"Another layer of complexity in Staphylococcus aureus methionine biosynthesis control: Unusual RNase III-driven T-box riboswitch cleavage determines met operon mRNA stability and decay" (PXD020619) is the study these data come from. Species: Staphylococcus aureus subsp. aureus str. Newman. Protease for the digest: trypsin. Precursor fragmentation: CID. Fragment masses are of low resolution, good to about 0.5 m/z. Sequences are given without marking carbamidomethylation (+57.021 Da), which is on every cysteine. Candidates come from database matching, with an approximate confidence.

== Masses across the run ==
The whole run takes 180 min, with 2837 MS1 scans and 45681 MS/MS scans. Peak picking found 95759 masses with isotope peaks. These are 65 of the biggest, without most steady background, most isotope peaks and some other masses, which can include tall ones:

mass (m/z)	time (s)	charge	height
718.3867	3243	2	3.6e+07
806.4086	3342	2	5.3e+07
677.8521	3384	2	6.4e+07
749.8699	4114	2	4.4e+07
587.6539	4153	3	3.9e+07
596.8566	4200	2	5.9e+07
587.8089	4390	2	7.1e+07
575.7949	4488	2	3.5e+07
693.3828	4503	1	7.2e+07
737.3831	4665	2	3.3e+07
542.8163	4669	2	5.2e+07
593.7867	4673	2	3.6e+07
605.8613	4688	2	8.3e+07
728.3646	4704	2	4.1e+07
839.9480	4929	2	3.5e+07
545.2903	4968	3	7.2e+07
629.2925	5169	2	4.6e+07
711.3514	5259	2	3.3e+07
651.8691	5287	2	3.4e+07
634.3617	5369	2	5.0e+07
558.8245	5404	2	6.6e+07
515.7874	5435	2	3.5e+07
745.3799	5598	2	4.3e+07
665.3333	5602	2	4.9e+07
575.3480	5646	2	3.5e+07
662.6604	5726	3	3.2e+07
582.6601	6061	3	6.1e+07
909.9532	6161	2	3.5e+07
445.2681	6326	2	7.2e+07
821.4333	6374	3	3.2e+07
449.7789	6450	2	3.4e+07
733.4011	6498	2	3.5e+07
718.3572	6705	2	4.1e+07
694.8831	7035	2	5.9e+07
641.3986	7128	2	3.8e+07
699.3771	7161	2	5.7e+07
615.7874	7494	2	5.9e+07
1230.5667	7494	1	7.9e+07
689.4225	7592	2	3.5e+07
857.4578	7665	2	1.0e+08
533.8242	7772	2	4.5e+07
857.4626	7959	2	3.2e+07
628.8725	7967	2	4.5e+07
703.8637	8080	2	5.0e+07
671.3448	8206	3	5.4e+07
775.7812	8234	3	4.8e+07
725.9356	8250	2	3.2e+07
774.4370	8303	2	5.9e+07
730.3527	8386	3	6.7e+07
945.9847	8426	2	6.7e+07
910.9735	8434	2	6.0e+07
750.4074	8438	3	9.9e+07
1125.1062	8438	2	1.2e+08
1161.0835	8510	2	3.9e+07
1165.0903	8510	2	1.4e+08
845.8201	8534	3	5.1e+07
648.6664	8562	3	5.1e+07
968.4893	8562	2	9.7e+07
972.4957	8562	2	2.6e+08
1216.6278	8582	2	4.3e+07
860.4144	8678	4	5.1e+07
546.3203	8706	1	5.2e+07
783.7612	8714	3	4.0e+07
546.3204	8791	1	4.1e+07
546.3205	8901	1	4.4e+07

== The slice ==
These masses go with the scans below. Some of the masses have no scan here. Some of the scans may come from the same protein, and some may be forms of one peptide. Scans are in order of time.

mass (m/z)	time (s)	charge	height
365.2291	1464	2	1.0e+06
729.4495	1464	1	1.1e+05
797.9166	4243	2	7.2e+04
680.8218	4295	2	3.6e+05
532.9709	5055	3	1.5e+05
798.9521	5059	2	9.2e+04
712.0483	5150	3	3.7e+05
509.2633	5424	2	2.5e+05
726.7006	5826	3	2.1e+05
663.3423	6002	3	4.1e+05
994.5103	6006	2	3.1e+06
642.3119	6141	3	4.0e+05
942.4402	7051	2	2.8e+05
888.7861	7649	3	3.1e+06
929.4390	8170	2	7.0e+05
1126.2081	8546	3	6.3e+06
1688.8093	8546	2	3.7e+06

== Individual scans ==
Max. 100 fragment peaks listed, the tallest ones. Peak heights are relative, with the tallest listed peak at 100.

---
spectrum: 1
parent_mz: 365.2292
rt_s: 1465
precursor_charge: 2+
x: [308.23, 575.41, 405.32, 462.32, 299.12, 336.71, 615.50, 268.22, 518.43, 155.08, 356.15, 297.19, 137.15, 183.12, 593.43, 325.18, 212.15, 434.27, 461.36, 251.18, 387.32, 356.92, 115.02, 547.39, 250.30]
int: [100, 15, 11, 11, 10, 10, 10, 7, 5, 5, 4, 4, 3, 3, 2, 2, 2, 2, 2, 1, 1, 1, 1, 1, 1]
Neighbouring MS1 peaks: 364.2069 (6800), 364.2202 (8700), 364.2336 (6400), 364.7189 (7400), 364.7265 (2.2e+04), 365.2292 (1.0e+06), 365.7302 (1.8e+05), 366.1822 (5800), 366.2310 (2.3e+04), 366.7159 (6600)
Rank 1: GGPIHLK[+8.0142]
Assignment confidence: very high, 99%
Not ruled out: -
From: Thiol peroxidase (tpx, P66954)
Fragment ions: 137.15 y1-H2O; 155.08 y1; 212.15 b3; 268.22 y2; 297.19 a4; 308.23 y5++; 325.18 b4; 336.71 y6++; 387.32 y3-H2O; 405.32 y3; 462.32 b5; 518.43 y4; 575.41 b6; 615.50 y5

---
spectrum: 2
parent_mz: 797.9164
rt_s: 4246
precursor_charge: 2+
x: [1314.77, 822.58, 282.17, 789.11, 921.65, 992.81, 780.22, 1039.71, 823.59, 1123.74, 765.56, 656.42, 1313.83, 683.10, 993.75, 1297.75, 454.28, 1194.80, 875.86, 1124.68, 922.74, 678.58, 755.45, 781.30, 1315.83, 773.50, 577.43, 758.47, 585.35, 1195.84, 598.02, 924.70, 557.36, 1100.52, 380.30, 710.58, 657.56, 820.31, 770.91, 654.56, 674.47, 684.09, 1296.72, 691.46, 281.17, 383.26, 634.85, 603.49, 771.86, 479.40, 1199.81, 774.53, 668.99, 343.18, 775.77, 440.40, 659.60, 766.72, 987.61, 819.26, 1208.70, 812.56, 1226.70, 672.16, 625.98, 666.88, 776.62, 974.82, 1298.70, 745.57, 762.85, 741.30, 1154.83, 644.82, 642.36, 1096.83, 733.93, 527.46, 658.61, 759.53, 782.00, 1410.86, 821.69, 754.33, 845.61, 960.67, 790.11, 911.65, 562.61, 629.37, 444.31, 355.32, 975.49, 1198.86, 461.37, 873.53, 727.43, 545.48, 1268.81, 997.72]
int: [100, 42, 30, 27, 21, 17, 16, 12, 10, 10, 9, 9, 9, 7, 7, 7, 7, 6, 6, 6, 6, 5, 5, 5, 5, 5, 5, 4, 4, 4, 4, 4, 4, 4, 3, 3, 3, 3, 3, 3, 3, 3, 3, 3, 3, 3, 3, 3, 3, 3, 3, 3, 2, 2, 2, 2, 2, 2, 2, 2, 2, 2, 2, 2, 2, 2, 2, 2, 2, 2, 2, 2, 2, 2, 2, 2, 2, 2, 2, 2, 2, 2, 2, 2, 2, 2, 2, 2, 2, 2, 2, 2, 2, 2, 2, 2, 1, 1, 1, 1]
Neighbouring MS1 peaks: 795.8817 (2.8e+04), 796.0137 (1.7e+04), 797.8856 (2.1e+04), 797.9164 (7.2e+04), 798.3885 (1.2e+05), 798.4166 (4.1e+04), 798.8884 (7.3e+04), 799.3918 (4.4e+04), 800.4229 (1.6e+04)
Rank 1: ETGLAMAVGSTHAALR[+10.0083]
Assignment confidence: very high, 99%
Not ruled out: -
From: Isopentenyl-diphosphate delta-isomerase (fni, A6QJI7)
Fragment ions: 383.26 b4-H2O; 440.40 y4; 454.28 b5-H2O; 577.43 y5; 585.35 b6-H2O; 598.02 y12++; 603.49 b6; 654.56 y13++; 656.42 b7-H2O; 657.56 b7-H2O iso1; 674.47 b7; 678.58 y6; 683.10 y14++; 755.45 b8-H2O; 765.56 y7; 766.72 y7 iso1; 773.50 b8; 774.53 b8 iso1; 789.11 parent-H2O++; 812.56 b9-H2O; 822.58 y8; 823.59 y8 iso1; 921.65 y9; 922.74 y9 iso1; 992.81 y10; 993.75 y10 iso1; 1123.74 y11; 1124.68 y11 iso1; 1194.80 y12; 1195.84 y12 iso1; 1208.70 b13-H2O; 1226.70 b13; 1297.75 b14; 1298.70 b14 iso1; 1410.86 b15

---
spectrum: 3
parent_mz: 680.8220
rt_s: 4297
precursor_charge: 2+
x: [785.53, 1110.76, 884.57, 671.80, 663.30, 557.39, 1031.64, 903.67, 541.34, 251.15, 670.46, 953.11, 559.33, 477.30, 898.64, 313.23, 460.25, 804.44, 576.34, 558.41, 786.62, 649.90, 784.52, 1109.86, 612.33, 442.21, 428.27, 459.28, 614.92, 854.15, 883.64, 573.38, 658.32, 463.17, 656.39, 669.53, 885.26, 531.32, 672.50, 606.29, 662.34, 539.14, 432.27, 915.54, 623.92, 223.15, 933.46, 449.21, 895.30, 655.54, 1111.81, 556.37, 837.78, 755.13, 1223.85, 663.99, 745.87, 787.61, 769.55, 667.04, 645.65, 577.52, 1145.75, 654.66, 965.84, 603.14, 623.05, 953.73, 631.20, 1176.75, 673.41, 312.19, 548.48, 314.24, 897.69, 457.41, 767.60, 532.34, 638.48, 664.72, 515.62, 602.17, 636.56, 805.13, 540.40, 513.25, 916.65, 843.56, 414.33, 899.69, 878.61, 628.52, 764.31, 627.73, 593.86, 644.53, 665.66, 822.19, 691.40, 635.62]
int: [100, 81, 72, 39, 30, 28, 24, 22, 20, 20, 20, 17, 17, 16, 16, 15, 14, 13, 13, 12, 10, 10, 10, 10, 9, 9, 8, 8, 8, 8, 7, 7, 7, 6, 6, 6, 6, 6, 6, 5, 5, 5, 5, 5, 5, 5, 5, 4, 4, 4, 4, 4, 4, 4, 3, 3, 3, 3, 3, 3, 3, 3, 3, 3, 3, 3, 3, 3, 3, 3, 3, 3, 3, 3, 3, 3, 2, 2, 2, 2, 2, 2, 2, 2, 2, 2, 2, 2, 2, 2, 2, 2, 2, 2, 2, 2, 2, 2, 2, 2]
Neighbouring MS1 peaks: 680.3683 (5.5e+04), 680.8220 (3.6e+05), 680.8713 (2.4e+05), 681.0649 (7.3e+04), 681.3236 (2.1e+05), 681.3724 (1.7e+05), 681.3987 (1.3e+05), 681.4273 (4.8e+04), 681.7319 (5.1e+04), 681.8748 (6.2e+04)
Rank 1: GGTNFVDIENER[+10.0083]
Assignment confidence: very high, 99%
Not ruled out: -
From: Isopentenyl-diphosphate delta-isomerase (fni, A6QJI7)
Fragment ions: 312.19 b4-H2O; 313.23 b4-NH3; 314.24 y2; 428.27 y3; 459.28 b5-H2O; 460.25 b5-NH3; 477.30 b5; 540.40 y4-NH3; 557.39 y4; 559.33 b6-NH3; 576.34 b6; 577.52 b6 iso1; 623.92 y10++; 670.46 y5; 671.80 parent-H2O++; 691.40 b7; 785.53 y6; 786.62 y6 iso1; 804.44 b8; 884.57 y7; 915.54 b9-H2O; 933.46 b9; 1031.64 y8; 1145.75 y9; 1176.75 b11

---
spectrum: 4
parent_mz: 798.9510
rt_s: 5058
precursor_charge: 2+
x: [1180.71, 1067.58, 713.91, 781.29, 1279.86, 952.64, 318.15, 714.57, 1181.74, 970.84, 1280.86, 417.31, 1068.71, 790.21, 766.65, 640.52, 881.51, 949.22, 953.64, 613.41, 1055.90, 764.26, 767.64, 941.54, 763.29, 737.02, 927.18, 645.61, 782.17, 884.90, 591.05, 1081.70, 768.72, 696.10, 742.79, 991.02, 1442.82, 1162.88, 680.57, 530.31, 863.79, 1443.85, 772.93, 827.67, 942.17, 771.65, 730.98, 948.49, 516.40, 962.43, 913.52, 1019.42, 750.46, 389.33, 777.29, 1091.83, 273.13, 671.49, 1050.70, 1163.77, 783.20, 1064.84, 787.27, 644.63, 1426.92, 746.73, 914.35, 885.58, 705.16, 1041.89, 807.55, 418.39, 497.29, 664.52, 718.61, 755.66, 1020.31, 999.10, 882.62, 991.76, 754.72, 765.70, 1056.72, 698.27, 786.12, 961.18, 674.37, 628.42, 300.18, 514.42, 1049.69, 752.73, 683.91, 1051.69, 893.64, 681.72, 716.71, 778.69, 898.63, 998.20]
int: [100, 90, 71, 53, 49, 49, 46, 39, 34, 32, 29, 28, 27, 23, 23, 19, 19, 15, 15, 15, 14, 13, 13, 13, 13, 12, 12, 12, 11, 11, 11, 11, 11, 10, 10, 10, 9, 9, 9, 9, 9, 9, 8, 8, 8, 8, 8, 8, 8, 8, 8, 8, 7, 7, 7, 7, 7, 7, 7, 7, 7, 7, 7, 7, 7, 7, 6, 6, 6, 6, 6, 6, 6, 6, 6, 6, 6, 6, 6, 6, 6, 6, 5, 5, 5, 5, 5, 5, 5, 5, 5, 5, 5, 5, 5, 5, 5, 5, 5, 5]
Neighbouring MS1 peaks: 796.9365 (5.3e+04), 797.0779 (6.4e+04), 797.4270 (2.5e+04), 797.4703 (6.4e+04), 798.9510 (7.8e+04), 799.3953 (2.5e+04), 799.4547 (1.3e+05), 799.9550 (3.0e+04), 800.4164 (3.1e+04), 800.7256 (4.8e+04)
Rank 1: AVFVLDADNK[+8.0142]VVYK[+8.0142]
Assignment confidence: very high, 99%
Not ruled out: -
From: a variant or close relative of Thiol peroxidase (tpx, P66954)
Fragment ions: 318.15 y2 or b3; 389.33 a4; 417.31 b4 or y3; 516.40 y4; 530.31 b5; 591.05 y10++ or b11++; 640.52 y11++ or b12++; 713.91 y12++; 766.65 y6; 767.64 y6 iso1; 790.21 parent-H2O++; 881.51 y7; 882.62 y7 iso1; 952.64 y8; 953.64 y8 iso1; 1049.69 y9-H2O; 1050.70 y9-NH3; 1051.69 y9-NH3 iso1; 1067.58 y9; 1068.71 y9 iso1; 1081.70 b10; 1180.71 y10; 1181.74 y10 iso1; 1279.86 y11; 1280.86 y11 iso1; 1426.92 y12; 1442.82 b13; 1443.85 b13 iso1

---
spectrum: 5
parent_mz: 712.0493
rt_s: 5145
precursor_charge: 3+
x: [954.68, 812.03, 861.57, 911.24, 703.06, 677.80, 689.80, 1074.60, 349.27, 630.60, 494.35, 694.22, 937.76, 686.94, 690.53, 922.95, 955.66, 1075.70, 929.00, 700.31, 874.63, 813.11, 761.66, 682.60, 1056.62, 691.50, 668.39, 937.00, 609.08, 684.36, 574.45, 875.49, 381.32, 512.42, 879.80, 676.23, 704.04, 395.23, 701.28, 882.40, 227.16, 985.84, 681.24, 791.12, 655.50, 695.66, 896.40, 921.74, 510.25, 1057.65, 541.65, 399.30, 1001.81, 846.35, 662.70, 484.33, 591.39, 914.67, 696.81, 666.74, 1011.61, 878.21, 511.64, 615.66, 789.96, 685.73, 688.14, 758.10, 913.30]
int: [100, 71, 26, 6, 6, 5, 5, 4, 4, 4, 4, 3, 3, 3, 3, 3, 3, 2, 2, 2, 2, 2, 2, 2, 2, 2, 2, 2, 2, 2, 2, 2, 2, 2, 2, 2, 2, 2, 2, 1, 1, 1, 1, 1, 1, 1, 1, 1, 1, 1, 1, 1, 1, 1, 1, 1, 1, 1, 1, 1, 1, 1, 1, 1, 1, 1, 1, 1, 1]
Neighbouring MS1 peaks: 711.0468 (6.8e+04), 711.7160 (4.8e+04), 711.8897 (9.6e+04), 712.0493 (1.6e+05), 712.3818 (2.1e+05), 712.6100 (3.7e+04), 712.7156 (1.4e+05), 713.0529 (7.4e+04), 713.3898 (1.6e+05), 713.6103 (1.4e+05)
Rank 1: LISVVPSIDTGVCDQQTR[+10.0083]K[+8.0142]
Assignment confidence: high, 90%
Not ruled out: -
From: Thiol peroxidase (tpx, P66954)
Fragment ions: 494.35 b5-H2O; 812.03 y14++; 861.57 y15++; 911.24 y16++; 954.68 y17++

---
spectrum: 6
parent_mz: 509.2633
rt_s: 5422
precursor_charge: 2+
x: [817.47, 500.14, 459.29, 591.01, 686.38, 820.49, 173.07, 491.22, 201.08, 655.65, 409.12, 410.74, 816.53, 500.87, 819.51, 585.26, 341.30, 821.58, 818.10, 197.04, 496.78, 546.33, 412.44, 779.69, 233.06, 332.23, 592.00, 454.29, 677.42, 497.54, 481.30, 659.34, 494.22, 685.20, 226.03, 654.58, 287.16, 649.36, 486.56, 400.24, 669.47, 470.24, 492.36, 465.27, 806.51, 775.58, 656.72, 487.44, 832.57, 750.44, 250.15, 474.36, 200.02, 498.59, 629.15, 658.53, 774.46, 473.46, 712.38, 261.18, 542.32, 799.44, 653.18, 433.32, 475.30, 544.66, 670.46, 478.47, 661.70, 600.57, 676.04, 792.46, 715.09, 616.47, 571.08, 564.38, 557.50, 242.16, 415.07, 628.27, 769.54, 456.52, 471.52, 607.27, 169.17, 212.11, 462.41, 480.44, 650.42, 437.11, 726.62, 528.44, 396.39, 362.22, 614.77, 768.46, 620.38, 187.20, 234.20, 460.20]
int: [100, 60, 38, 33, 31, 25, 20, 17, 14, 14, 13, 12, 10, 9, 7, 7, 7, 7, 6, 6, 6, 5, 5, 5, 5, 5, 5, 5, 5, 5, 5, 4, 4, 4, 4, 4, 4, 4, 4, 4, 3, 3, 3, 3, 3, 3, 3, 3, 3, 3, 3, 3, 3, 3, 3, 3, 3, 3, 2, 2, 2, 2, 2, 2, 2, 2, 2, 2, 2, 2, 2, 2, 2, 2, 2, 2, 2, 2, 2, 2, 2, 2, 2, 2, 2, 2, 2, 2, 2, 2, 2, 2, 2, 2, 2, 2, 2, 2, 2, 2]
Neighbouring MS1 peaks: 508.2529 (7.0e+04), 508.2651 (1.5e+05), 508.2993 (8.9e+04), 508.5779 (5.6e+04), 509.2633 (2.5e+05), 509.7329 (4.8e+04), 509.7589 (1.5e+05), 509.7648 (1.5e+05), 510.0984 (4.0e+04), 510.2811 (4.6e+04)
Rank 1: SIMTMLDAK[+8.0142]
Assignment confidence: very high, 99%
Not ruled out: -
From: Isopentenyl-diphosphate delta-isomerase (fni, A6QJI7)
Fragment ions: 173.07 a2; 201.08 b2; 332.23 b3; 341.30 y3; 409.12 y7++; 433.32 b4; 454.29 y4; 500.14 parent-H2O++; 546.33 b5-H2O; 564.38 b5; 585.26 y5; 659.34 b6-H2O; 677.42 b6; 686.38 y6; 774.46 b7-H2O; 792.46 b7; 799.44 y7-H2O; 817.47 y7

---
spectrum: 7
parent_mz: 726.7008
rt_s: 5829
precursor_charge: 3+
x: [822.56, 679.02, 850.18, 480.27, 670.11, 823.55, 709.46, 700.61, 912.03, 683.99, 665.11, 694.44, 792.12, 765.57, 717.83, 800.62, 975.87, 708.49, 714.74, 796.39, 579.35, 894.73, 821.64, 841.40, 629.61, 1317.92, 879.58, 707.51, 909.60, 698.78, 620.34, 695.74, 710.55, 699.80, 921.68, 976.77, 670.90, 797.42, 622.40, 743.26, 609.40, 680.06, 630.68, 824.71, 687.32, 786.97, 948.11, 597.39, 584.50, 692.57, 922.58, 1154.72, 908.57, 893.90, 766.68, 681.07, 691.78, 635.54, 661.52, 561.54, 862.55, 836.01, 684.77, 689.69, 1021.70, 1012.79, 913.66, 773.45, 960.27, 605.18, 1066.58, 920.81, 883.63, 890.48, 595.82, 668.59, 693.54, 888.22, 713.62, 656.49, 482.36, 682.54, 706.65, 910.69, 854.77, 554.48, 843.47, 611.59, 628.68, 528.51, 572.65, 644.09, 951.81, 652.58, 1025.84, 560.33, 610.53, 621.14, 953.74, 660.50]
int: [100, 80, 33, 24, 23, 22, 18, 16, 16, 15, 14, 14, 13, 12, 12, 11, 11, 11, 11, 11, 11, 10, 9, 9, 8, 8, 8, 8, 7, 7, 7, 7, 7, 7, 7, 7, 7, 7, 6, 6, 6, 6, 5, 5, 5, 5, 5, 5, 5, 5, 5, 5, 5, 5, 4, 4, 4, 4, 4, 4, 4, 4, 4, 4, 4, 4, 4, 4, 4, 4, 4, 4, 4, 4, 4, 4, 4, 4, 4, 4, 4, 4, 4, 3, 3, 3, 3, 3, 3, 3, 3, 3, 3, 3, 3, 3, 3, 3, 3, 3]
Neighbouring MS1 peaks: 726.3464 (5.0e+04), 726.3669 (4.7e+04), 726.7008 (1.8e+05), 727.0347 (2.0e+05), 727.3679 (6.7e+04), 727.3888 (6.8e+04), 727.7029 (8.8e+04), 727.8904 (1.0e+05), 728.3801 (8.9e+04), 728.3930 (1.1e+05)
Rank 1: K[+8.0142]MNPEGMIFSNVGADVPVEK[+8.0142]
Assignment confidence: very high, 99%
Not ruled out: -
From: Isopentenyl-diphosphate delta-isomerase (fni, A6QJI7)
Fragment ions: 480.27 y4; 579.35 y5; 629.61 b11++; 679.02 b12++; 694.44 y6; 765.57 y7; 766.68 y7 iso1; 796.39 b7; 797.42 b7 iso1; 800.62 b15++; 822.56 y8; 823.55 y8 iso1; 850.18 b16++

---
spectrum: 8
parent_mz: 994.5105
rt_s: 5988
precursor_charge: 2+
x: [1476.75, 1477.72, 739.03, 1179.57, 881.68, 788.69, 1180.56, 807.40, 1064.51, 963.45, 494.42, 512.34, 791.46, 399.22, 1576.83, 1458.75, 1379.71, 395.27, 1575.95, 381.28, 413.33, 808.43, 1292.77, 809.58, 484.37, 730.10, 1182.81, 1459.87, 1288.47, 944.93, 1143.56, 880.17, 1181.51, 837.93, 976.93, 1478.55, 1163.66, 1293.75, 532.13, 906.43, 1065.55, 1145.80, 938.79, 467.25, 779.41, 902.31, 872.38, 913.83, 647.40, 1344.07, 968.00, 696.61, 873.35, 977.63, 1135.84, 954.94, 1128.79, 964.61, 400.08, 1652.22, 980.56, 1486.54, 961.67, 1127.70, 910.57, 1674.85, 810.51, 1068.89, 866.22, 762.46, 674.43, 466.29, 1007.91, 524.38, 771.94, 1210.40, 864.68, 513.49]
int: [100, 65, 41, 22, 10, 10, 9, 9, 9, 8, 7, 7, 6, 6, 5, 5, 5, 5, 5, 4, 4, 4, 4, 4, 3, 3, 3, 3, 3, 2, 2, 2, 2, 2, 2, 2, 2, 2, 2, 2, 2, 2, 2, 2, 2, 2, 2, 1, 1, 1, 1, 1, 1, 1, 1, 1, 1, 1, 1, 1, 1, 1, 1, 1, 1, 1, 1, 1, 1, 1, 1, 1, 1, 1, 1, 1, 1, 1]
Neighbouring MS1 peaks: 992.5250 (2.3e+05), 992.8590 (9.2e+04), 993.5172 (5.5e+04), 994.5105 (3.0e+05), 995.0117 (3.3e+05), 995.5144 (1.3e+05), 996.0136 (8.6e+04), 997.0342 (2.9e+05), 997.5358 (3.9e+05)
Relative to scan 5, the neutral mass is about 146.12 Da lighter. Shifted by that mass, divided by the ion's charge: that scan's y14++ to 739.03 (y13++ here), y15++ to 788.69 (y14++ here), y17++ to 881.68 (y16++ here).
Rank 1: LISVVPSIDTGVCDQQTR
Assignment confidence: very high, 99%
Not ruled out: -
From: Thiol peroxidase (tpx, P66954)
Fragment ions: 395.27 b4-H2O; 413.33 b4; 484.37 a5; 494.42 b5-H2O; 512.34 b5; 513.49 b5 iso1; 739.03 y13++; 788.69 y14++; 791.46 b8-H2O; 807.40 y6; 808.43 y6 iso1; 809.58 b8; 810.51 b8 iso1; 881.68 y16++; 963.45 y8; 964.61 y8 iso1; 1064.51 y9; 1065.55 y9 iso1; 1179.57 y10; 1180.56 y10 iso1; 1292.77 y11; 1293.75 y11 iso1; 1379.71 y12; 1458.75 y13-H2O; 1459.87 y13-H2O iso1; 1476.75 y13; 1477.72 y13 iso1

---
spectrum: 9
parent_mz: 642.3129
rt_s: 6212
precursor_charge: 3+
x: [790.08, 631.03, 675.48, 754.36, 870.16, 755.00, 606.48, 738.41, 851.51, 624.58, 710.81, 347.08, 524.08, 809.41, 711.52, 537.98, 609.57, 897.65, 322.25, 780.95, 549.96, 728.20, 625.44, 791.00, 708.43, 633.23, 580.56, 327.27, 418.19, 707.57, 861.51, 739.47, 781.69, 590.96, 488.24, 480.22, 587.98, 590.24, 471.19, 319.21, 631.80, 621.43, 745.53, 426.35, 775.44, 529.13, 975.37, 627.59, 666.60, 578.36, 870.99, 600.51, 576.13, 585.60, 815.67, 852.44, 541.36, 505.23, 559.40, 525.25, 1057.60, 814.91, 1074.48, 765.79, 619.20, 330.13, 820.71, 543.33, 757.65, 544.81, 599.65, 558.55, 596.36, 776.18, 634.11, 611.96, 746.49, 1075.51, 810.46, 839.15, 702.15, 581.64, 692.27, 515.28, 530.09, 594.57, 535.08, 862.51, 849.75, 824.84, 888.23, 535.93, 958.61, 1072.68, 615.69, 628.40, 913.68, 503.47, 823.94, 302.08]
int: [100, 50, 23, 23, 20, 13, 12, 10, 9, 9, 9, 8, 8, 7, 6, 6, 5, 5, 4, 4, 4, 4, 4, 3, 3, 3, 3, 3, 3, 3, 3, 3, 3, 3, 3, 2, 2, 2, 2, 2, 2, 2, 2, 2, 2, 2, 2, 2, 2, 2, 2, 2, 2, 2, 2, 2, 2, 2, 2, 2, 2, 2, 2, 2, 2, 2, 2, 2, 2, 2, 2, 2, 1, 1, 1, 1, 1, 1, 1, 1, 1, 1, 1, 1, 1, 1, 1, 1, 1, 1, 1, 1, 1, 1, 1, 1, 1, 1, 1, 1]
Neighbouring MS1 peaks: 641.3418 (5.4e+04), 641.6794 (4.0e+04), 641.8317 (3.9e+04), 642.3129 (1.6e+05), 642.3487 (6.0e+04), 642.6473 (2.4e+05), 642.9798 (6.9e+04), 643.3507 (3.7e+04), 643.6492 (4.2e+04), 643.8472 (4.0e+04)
Rank 1: WCASAGLDNVITLSDHR[+10.0083]
Assignment confidence: very high, 99%
Not ruled out: -
From: Thiol peroxidase (tpx, P66954)
Fragment ions: 322.25 y2; 347.08 b2; 418.19 b3; 524.08 y9-H2O++ or y4; 590.24 y10++; 633.23 b6; 634.11 b6 iso1; 675.48 y12++; 710.81 y13++; 738.41 y6; 739.47 y6 iso1; 754.36 y14++; 790.08 y15++; 851.51 y7; 852.44 y7 iso1; 870.16 y16++; 975.37 b9

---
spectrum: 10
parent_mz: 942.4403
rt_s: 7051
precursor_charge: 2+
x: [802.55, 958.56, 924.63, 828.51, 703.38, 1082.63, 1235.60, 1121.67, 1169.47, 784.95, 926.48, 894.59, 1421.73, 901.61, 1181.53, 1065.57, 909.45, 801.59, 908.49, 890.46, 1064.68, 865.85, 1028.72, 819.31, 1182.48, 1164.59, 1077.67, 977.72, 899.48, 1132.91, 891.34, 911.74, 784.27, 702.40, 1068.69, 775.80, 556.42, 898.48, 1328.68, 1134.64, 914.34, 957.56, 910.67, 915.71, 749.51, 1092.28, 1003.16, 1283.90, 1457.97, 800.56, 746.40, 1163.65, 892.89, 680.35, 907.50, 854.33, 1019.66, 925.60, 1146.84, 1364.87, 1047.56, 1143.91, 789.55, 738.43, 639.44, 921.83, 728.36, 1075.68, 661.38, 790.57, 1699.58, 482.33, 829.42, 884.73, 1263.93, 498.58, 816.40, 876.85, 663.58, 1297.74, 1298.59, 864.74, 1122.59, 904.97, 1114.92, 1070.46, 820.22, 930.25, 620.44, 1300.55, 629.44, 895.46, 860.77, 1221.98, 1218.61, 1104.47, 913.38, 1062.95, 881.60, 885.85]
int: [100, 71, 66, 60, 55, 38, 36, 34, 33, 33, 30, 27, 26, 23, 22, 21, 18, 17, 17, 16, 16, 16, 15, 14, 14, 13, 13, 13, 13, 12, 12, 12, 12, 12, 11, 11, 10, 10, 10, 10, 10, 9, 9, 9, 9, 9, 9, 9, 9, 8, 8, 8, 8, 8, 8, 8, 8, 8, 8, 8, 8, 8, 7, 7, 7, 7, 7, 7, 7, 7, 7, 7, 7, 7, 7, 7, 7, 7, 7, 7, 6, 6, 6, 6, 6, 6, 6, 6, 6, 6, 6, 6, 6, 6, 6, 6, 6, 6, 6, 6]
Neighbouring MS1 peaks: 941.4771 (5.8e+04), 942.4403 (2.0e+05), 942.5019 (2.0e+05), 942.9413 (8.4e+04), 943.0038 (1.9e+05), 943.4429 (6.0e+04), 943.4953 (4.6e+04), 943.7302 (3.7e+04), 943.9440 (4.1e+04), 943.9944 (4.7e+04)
Rank 1: DLSFGENYGVVM[+15.9949]EELR[+10.0083]
Assignment confidence: very high, 99%
Not ruled out: -
From: Thiol peroxidase (tpx, P66954)
Fragment ions: 556.42 y4; 703.38 y5; 746.40 b7-NH3; 784.95 y13++; 802.55 y6; 828.51 y14++; 898.48 a8; 901.61 y7; 908.49 b8-H2O; 909.45 b8-NH3; 926.48 b8; 958.56 y8; 1064.68 b10-H2O; 1065.57 b10-NH3; 1082.63 b10; 1121.67 y9; 1122.59 y9 iso1; 1163.65 b11-H2O; 1164.59 b11-NH3; 1181.53 b11; 1182.48 b11 iso1; 1218.61 y10-NH3; 1235.60 y10; 1328.68 b12; 1364.87 y11; 1421.73 y12

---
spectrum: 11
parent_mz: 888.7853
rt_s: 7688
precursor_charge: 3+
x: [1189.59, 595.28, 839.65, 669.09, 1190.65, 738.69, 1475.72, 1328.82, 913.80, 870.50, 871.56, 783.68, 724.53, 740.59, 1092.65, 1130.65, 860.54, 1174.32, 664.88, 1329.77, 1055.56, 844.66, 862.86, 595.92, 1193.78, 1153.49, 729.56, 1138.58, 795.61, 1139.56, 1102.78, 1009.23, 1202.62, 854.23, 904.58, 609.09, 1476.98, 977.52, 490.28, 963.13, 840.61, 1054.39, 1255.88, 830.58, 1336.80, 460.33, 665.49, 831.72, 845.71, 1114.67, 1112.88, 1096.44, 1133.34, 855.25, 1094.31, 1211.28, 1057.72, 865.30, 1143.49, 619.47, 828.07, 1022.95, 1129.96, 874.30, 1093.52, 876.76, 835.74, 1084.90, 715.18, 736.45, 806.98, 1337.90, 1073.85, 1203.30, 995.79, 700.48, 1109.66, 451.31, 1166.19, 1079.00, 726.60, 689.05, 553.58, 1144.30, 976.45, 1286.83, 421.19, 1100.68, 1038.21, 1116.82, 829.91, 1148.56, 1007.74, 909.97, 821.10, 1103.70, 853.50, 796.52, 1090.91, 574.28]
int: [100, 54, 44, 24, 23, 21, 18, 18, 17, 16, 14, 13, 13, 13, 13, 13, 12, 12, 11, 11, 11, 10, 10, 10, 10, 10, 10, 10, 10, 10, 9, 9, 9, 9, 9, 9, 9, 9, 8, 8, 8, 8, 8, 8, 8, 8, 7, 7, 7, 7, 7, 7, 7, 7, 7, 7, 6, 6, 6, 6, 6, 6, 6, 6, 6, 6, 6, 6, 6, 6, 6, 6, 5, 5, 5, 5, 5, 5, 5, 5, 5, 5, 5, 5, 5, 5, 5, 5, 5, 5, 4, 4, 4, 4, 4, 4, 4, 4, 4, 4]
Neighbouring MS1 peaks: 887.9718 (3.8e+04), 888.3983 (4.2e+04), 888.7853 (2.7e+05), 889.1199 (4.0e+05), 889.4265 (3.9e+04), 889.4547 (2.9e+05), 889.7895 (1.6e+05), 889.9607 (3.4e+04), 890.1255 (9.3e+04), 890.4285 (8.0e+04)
Rank 1: VVYK[+8.0142]EIVSEGTDFPDFDAALAAYK[+8.0142]
Assignment confidence: very high, 99%
Not ruled out: -
From: Thiol peroxidase (tpx, P66954)
Fragment ions: 460.33 y4; 595.28 y11++; 664.88 b12++; 669.09 y12++; 726.60 y13++; 729.56 b13-H2O++; 738.69 b13++; 740.59 b6; 830.58 y8; 839.65 b7; 840.61 b7 iso1; 844.66 b15++; 904.58 y17-H2O++; 913.80 y17++; 963.13 y18++; 977.52 y9; 1055.56 b9; 1092.65 y10; 1093.52 y10 iso1; 1112.88 b10; 1138.58 b21++; 1174.32 b22++; 1189.59 y11; 1190.65 y11 iso1; 1255.88 b23++; 1328.82 b12; 1329.77 b12 iso1; 1336.80 y12; 1337.90 y12 iso1; 1475.72 b13

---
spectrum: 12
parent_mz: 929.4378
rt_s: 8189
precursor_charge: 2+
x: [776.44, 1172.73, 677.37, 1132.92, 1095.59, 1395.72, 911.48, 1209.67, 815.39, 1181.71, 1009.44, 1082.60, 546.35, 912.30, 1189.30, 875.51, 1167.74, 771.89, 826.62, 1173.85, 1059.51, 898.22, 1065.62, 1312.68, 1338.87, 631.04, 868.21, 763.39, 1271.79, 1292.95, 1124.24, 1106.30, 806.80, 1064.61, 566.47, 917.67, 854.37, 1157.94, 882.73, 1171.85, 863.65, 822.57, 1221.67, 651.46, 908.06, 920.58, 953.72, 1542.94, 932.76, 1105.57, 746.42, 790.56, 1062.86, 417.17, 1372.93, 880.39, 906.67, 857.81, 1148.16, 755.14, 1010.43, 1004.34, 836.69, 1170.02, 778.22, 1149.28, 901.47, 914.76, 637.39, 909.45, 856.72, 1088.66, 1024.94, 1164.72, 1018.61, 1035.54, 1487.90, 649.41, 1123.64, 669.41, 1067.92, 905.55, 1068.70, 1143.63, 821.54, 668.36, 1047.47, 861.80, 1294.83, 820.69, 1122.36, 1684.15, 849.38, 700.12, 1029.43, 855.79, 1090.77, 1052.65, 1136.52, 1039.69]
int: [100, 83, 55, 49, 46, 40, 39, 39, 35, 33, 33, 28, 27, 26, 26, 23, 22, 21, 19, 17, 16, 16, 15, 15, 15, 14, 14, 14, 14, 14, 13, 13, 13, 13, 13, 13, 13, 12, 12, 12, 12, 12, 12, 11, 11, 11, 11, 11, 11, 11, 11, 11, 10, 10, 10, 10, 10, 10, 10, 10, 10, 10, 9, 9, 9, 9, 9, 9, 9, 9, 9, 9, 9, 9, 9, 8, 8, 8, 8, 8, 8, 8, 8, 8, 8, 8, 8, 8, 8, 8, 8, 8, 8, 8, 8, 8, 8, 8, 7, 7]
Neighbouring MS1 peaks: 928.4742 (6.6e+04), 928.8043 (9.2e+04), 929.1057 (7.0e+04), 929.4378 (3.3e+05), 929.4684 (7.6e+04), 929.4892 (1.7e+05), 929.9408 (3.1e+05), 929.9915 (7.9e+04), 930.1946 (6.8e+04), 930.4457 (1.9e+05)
Relative to scan 10, this peptide measures about 26.00 Da lighter. Shared peaks include scan 10's b10 and b11. Moved by the same mass: that scan's y5 to 677.37, y6 to 776.44, y7 to 875.51, y9 to 1095.59, y10 to 1209.67.
Rank 1: DLSFGENYGVVMEELR
Assignment confidence: very high, 99%
Not ruled out: -
From: Thiol peroxidase (tpx, P66954)
Fragment ions: 417.17 y3; 546.35 y4; 649.41 b6; 677.37 y5; 746.42 b7-NH3; 763.39 b7; 771.89 y13++; 776.44 y6; 815.39 y14++; 875.51 y7; 909.45 b8-NH3; 920.58 parent-H2O++; 1064.61 b10-H2O; 1082.60 b10; 1095.59 y9; 1181.71 b11; 1209.67 y10; 1312.68 b12; 1395.72 y12

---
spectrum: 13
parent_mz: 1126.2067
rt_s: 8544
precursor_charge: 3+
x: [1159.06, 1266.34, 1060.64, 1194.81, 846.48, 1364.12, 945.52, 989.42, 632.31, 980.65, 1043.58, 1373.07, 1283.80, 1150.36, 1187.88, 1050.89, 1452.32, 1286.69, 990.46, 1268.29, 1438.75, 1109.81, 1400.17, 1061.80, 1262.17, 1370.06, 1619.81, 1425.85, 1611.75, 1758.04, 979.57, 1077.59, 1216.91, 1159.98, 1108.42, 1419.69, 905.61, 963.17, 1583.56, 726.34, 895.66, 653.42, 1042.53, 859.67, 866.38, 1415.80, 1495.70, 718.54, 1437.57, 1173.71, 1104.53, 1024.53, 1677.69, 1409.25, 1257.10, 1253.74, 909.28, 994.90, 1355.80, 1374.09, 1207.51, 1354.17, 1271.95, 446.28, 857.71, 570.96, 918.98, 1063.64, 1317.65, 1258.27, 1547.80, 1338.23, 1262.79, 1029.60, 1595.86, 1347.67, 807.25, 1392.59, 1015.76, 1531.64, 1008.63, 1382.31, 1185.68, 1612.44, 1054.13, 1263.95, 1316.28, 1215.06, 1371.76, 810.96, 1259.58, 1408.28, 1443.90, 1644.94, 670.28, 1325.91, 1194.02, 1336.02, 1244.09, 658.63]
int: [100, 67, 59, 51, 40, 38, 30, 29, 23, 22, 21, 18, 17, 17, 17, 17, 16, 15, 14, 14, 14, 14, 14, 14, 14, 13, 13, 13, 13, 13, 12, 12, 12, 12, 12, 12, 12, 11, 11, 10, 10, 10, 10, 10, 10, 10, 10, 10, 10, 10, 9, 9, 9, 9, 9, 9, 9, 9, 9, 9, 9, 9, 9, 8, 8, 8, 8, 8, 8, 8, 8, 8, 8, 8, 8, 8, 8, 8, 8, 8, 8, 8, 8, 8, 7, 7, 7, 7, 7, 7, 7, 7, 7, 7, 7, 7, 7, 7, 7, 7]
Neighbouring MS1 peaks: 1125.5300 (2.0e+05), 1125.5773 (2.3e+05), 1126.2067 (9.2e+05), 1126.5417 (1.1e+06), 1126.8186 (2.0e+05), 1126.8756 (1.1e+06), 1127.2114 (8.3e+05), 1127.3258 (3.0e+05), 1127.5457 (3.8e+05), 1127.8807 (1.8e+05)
Rank 1: GQQINEGDFAPDFTVLDNDLNQVTLADYAGK[+8.0142]
Assignment confidence: very high, 99%
Not ruled out: -
From: Thiol peroxidase (tpx, P66954)
Fragment ions: 446.28 y4; 632.31 y6; 670.28 b6; 846.48 y8; 945.52 y9; 979.57 y18++; 989.42 b9; 990.46 b9 iso1; 1042.53 b10-H2O; 1060.64 b10; 1061.80 b10 iso1; 1159.06 y21++; 1185.68 y22-H2O++; 1194.81 y22++; 1216.91 b22++; 1257.10 b23-H2O++; 1266.34 b23++; 1268.29 y23++; 1325.91 y24++; 1354.17 y25++; 1364.12 b25-H2O++; 1415.80 y13; 1419.69 b13; 1547.80 b28++; 1583.56 b29++; 1611.75 b30++; 1619.81 b15; 1644.94 y15; 1758.04 y16

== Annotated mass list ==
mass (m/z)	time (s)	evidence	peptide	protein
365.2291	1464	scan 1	GGPIHLK[+8.0142]	tpx
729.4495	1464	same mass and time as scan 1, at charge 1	GGPIHLK[+8.0142]	tpx
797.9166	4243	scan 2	ETGLAMAVGSTHAALR[+10.0083]	fni
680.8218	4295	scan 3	GGTNFVDIENER[+10.0083]	fni
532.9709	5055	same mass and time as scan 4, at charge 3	AVFVLDADNK[+8.0142]VVYK[+8.0142]	a variant or close relative of tpx
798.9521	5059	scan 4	AVFVLDADNK[+8.0142]VVYK[+8.0142]	a variant or close relative of tpx
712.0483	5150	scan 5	LISVVPSIDTGVCDQQTR[+10.0083]K[+8.0142]	tpx
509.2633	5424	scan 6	SIMTMLDAK[+8.0142]	fni
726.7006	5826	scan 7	K[+8.0142]MNPEGMIFSNVGADVPVEK[+8.0142]	fni
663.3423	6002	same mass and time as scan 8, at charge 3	LISVVPSIDTGVCDQQTR	tpx
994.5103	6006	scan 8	LISVVPSIDTGVCDQQTR	tpx
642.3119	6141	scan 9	WCASAGLDNVITLSDHR[+10.0083]	tpx
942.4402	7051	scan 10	DLSFGENYGVVM[+15.9949]EELR[+10.0083]	tpx
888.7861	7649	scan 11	VVYK[+8.0142]EIVSEGTDFPDFDAALAAYK[+8.0142]	tpx
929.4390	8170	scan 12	DLSFGENYGVVMEELR	tpx
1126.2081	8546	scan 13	GQQINEGDFAPDFTVLDNDLNQVTLADYAGK[+8.0142]	tpx
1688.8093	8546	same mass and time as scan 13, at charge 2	GQQINEGDFAPDFTVLDNDLNQVTLADYAGK[+8.0142]	tpx

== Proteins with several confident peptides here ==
- Scans 1, 4, 5, 8, 9, 10, 11, 12 and 13: 8 peptides of Thiol peroxidase (tpx, P66954) or of its close relatives.
- Scans 2, 3, 6 and 7: 4 peptides of Isopentenyl-diphosphate delta-isomerase (fni, A6QJI7). These scans cover residues 86-101, 114-133, 214-225 and 311-319 of its 349 residues.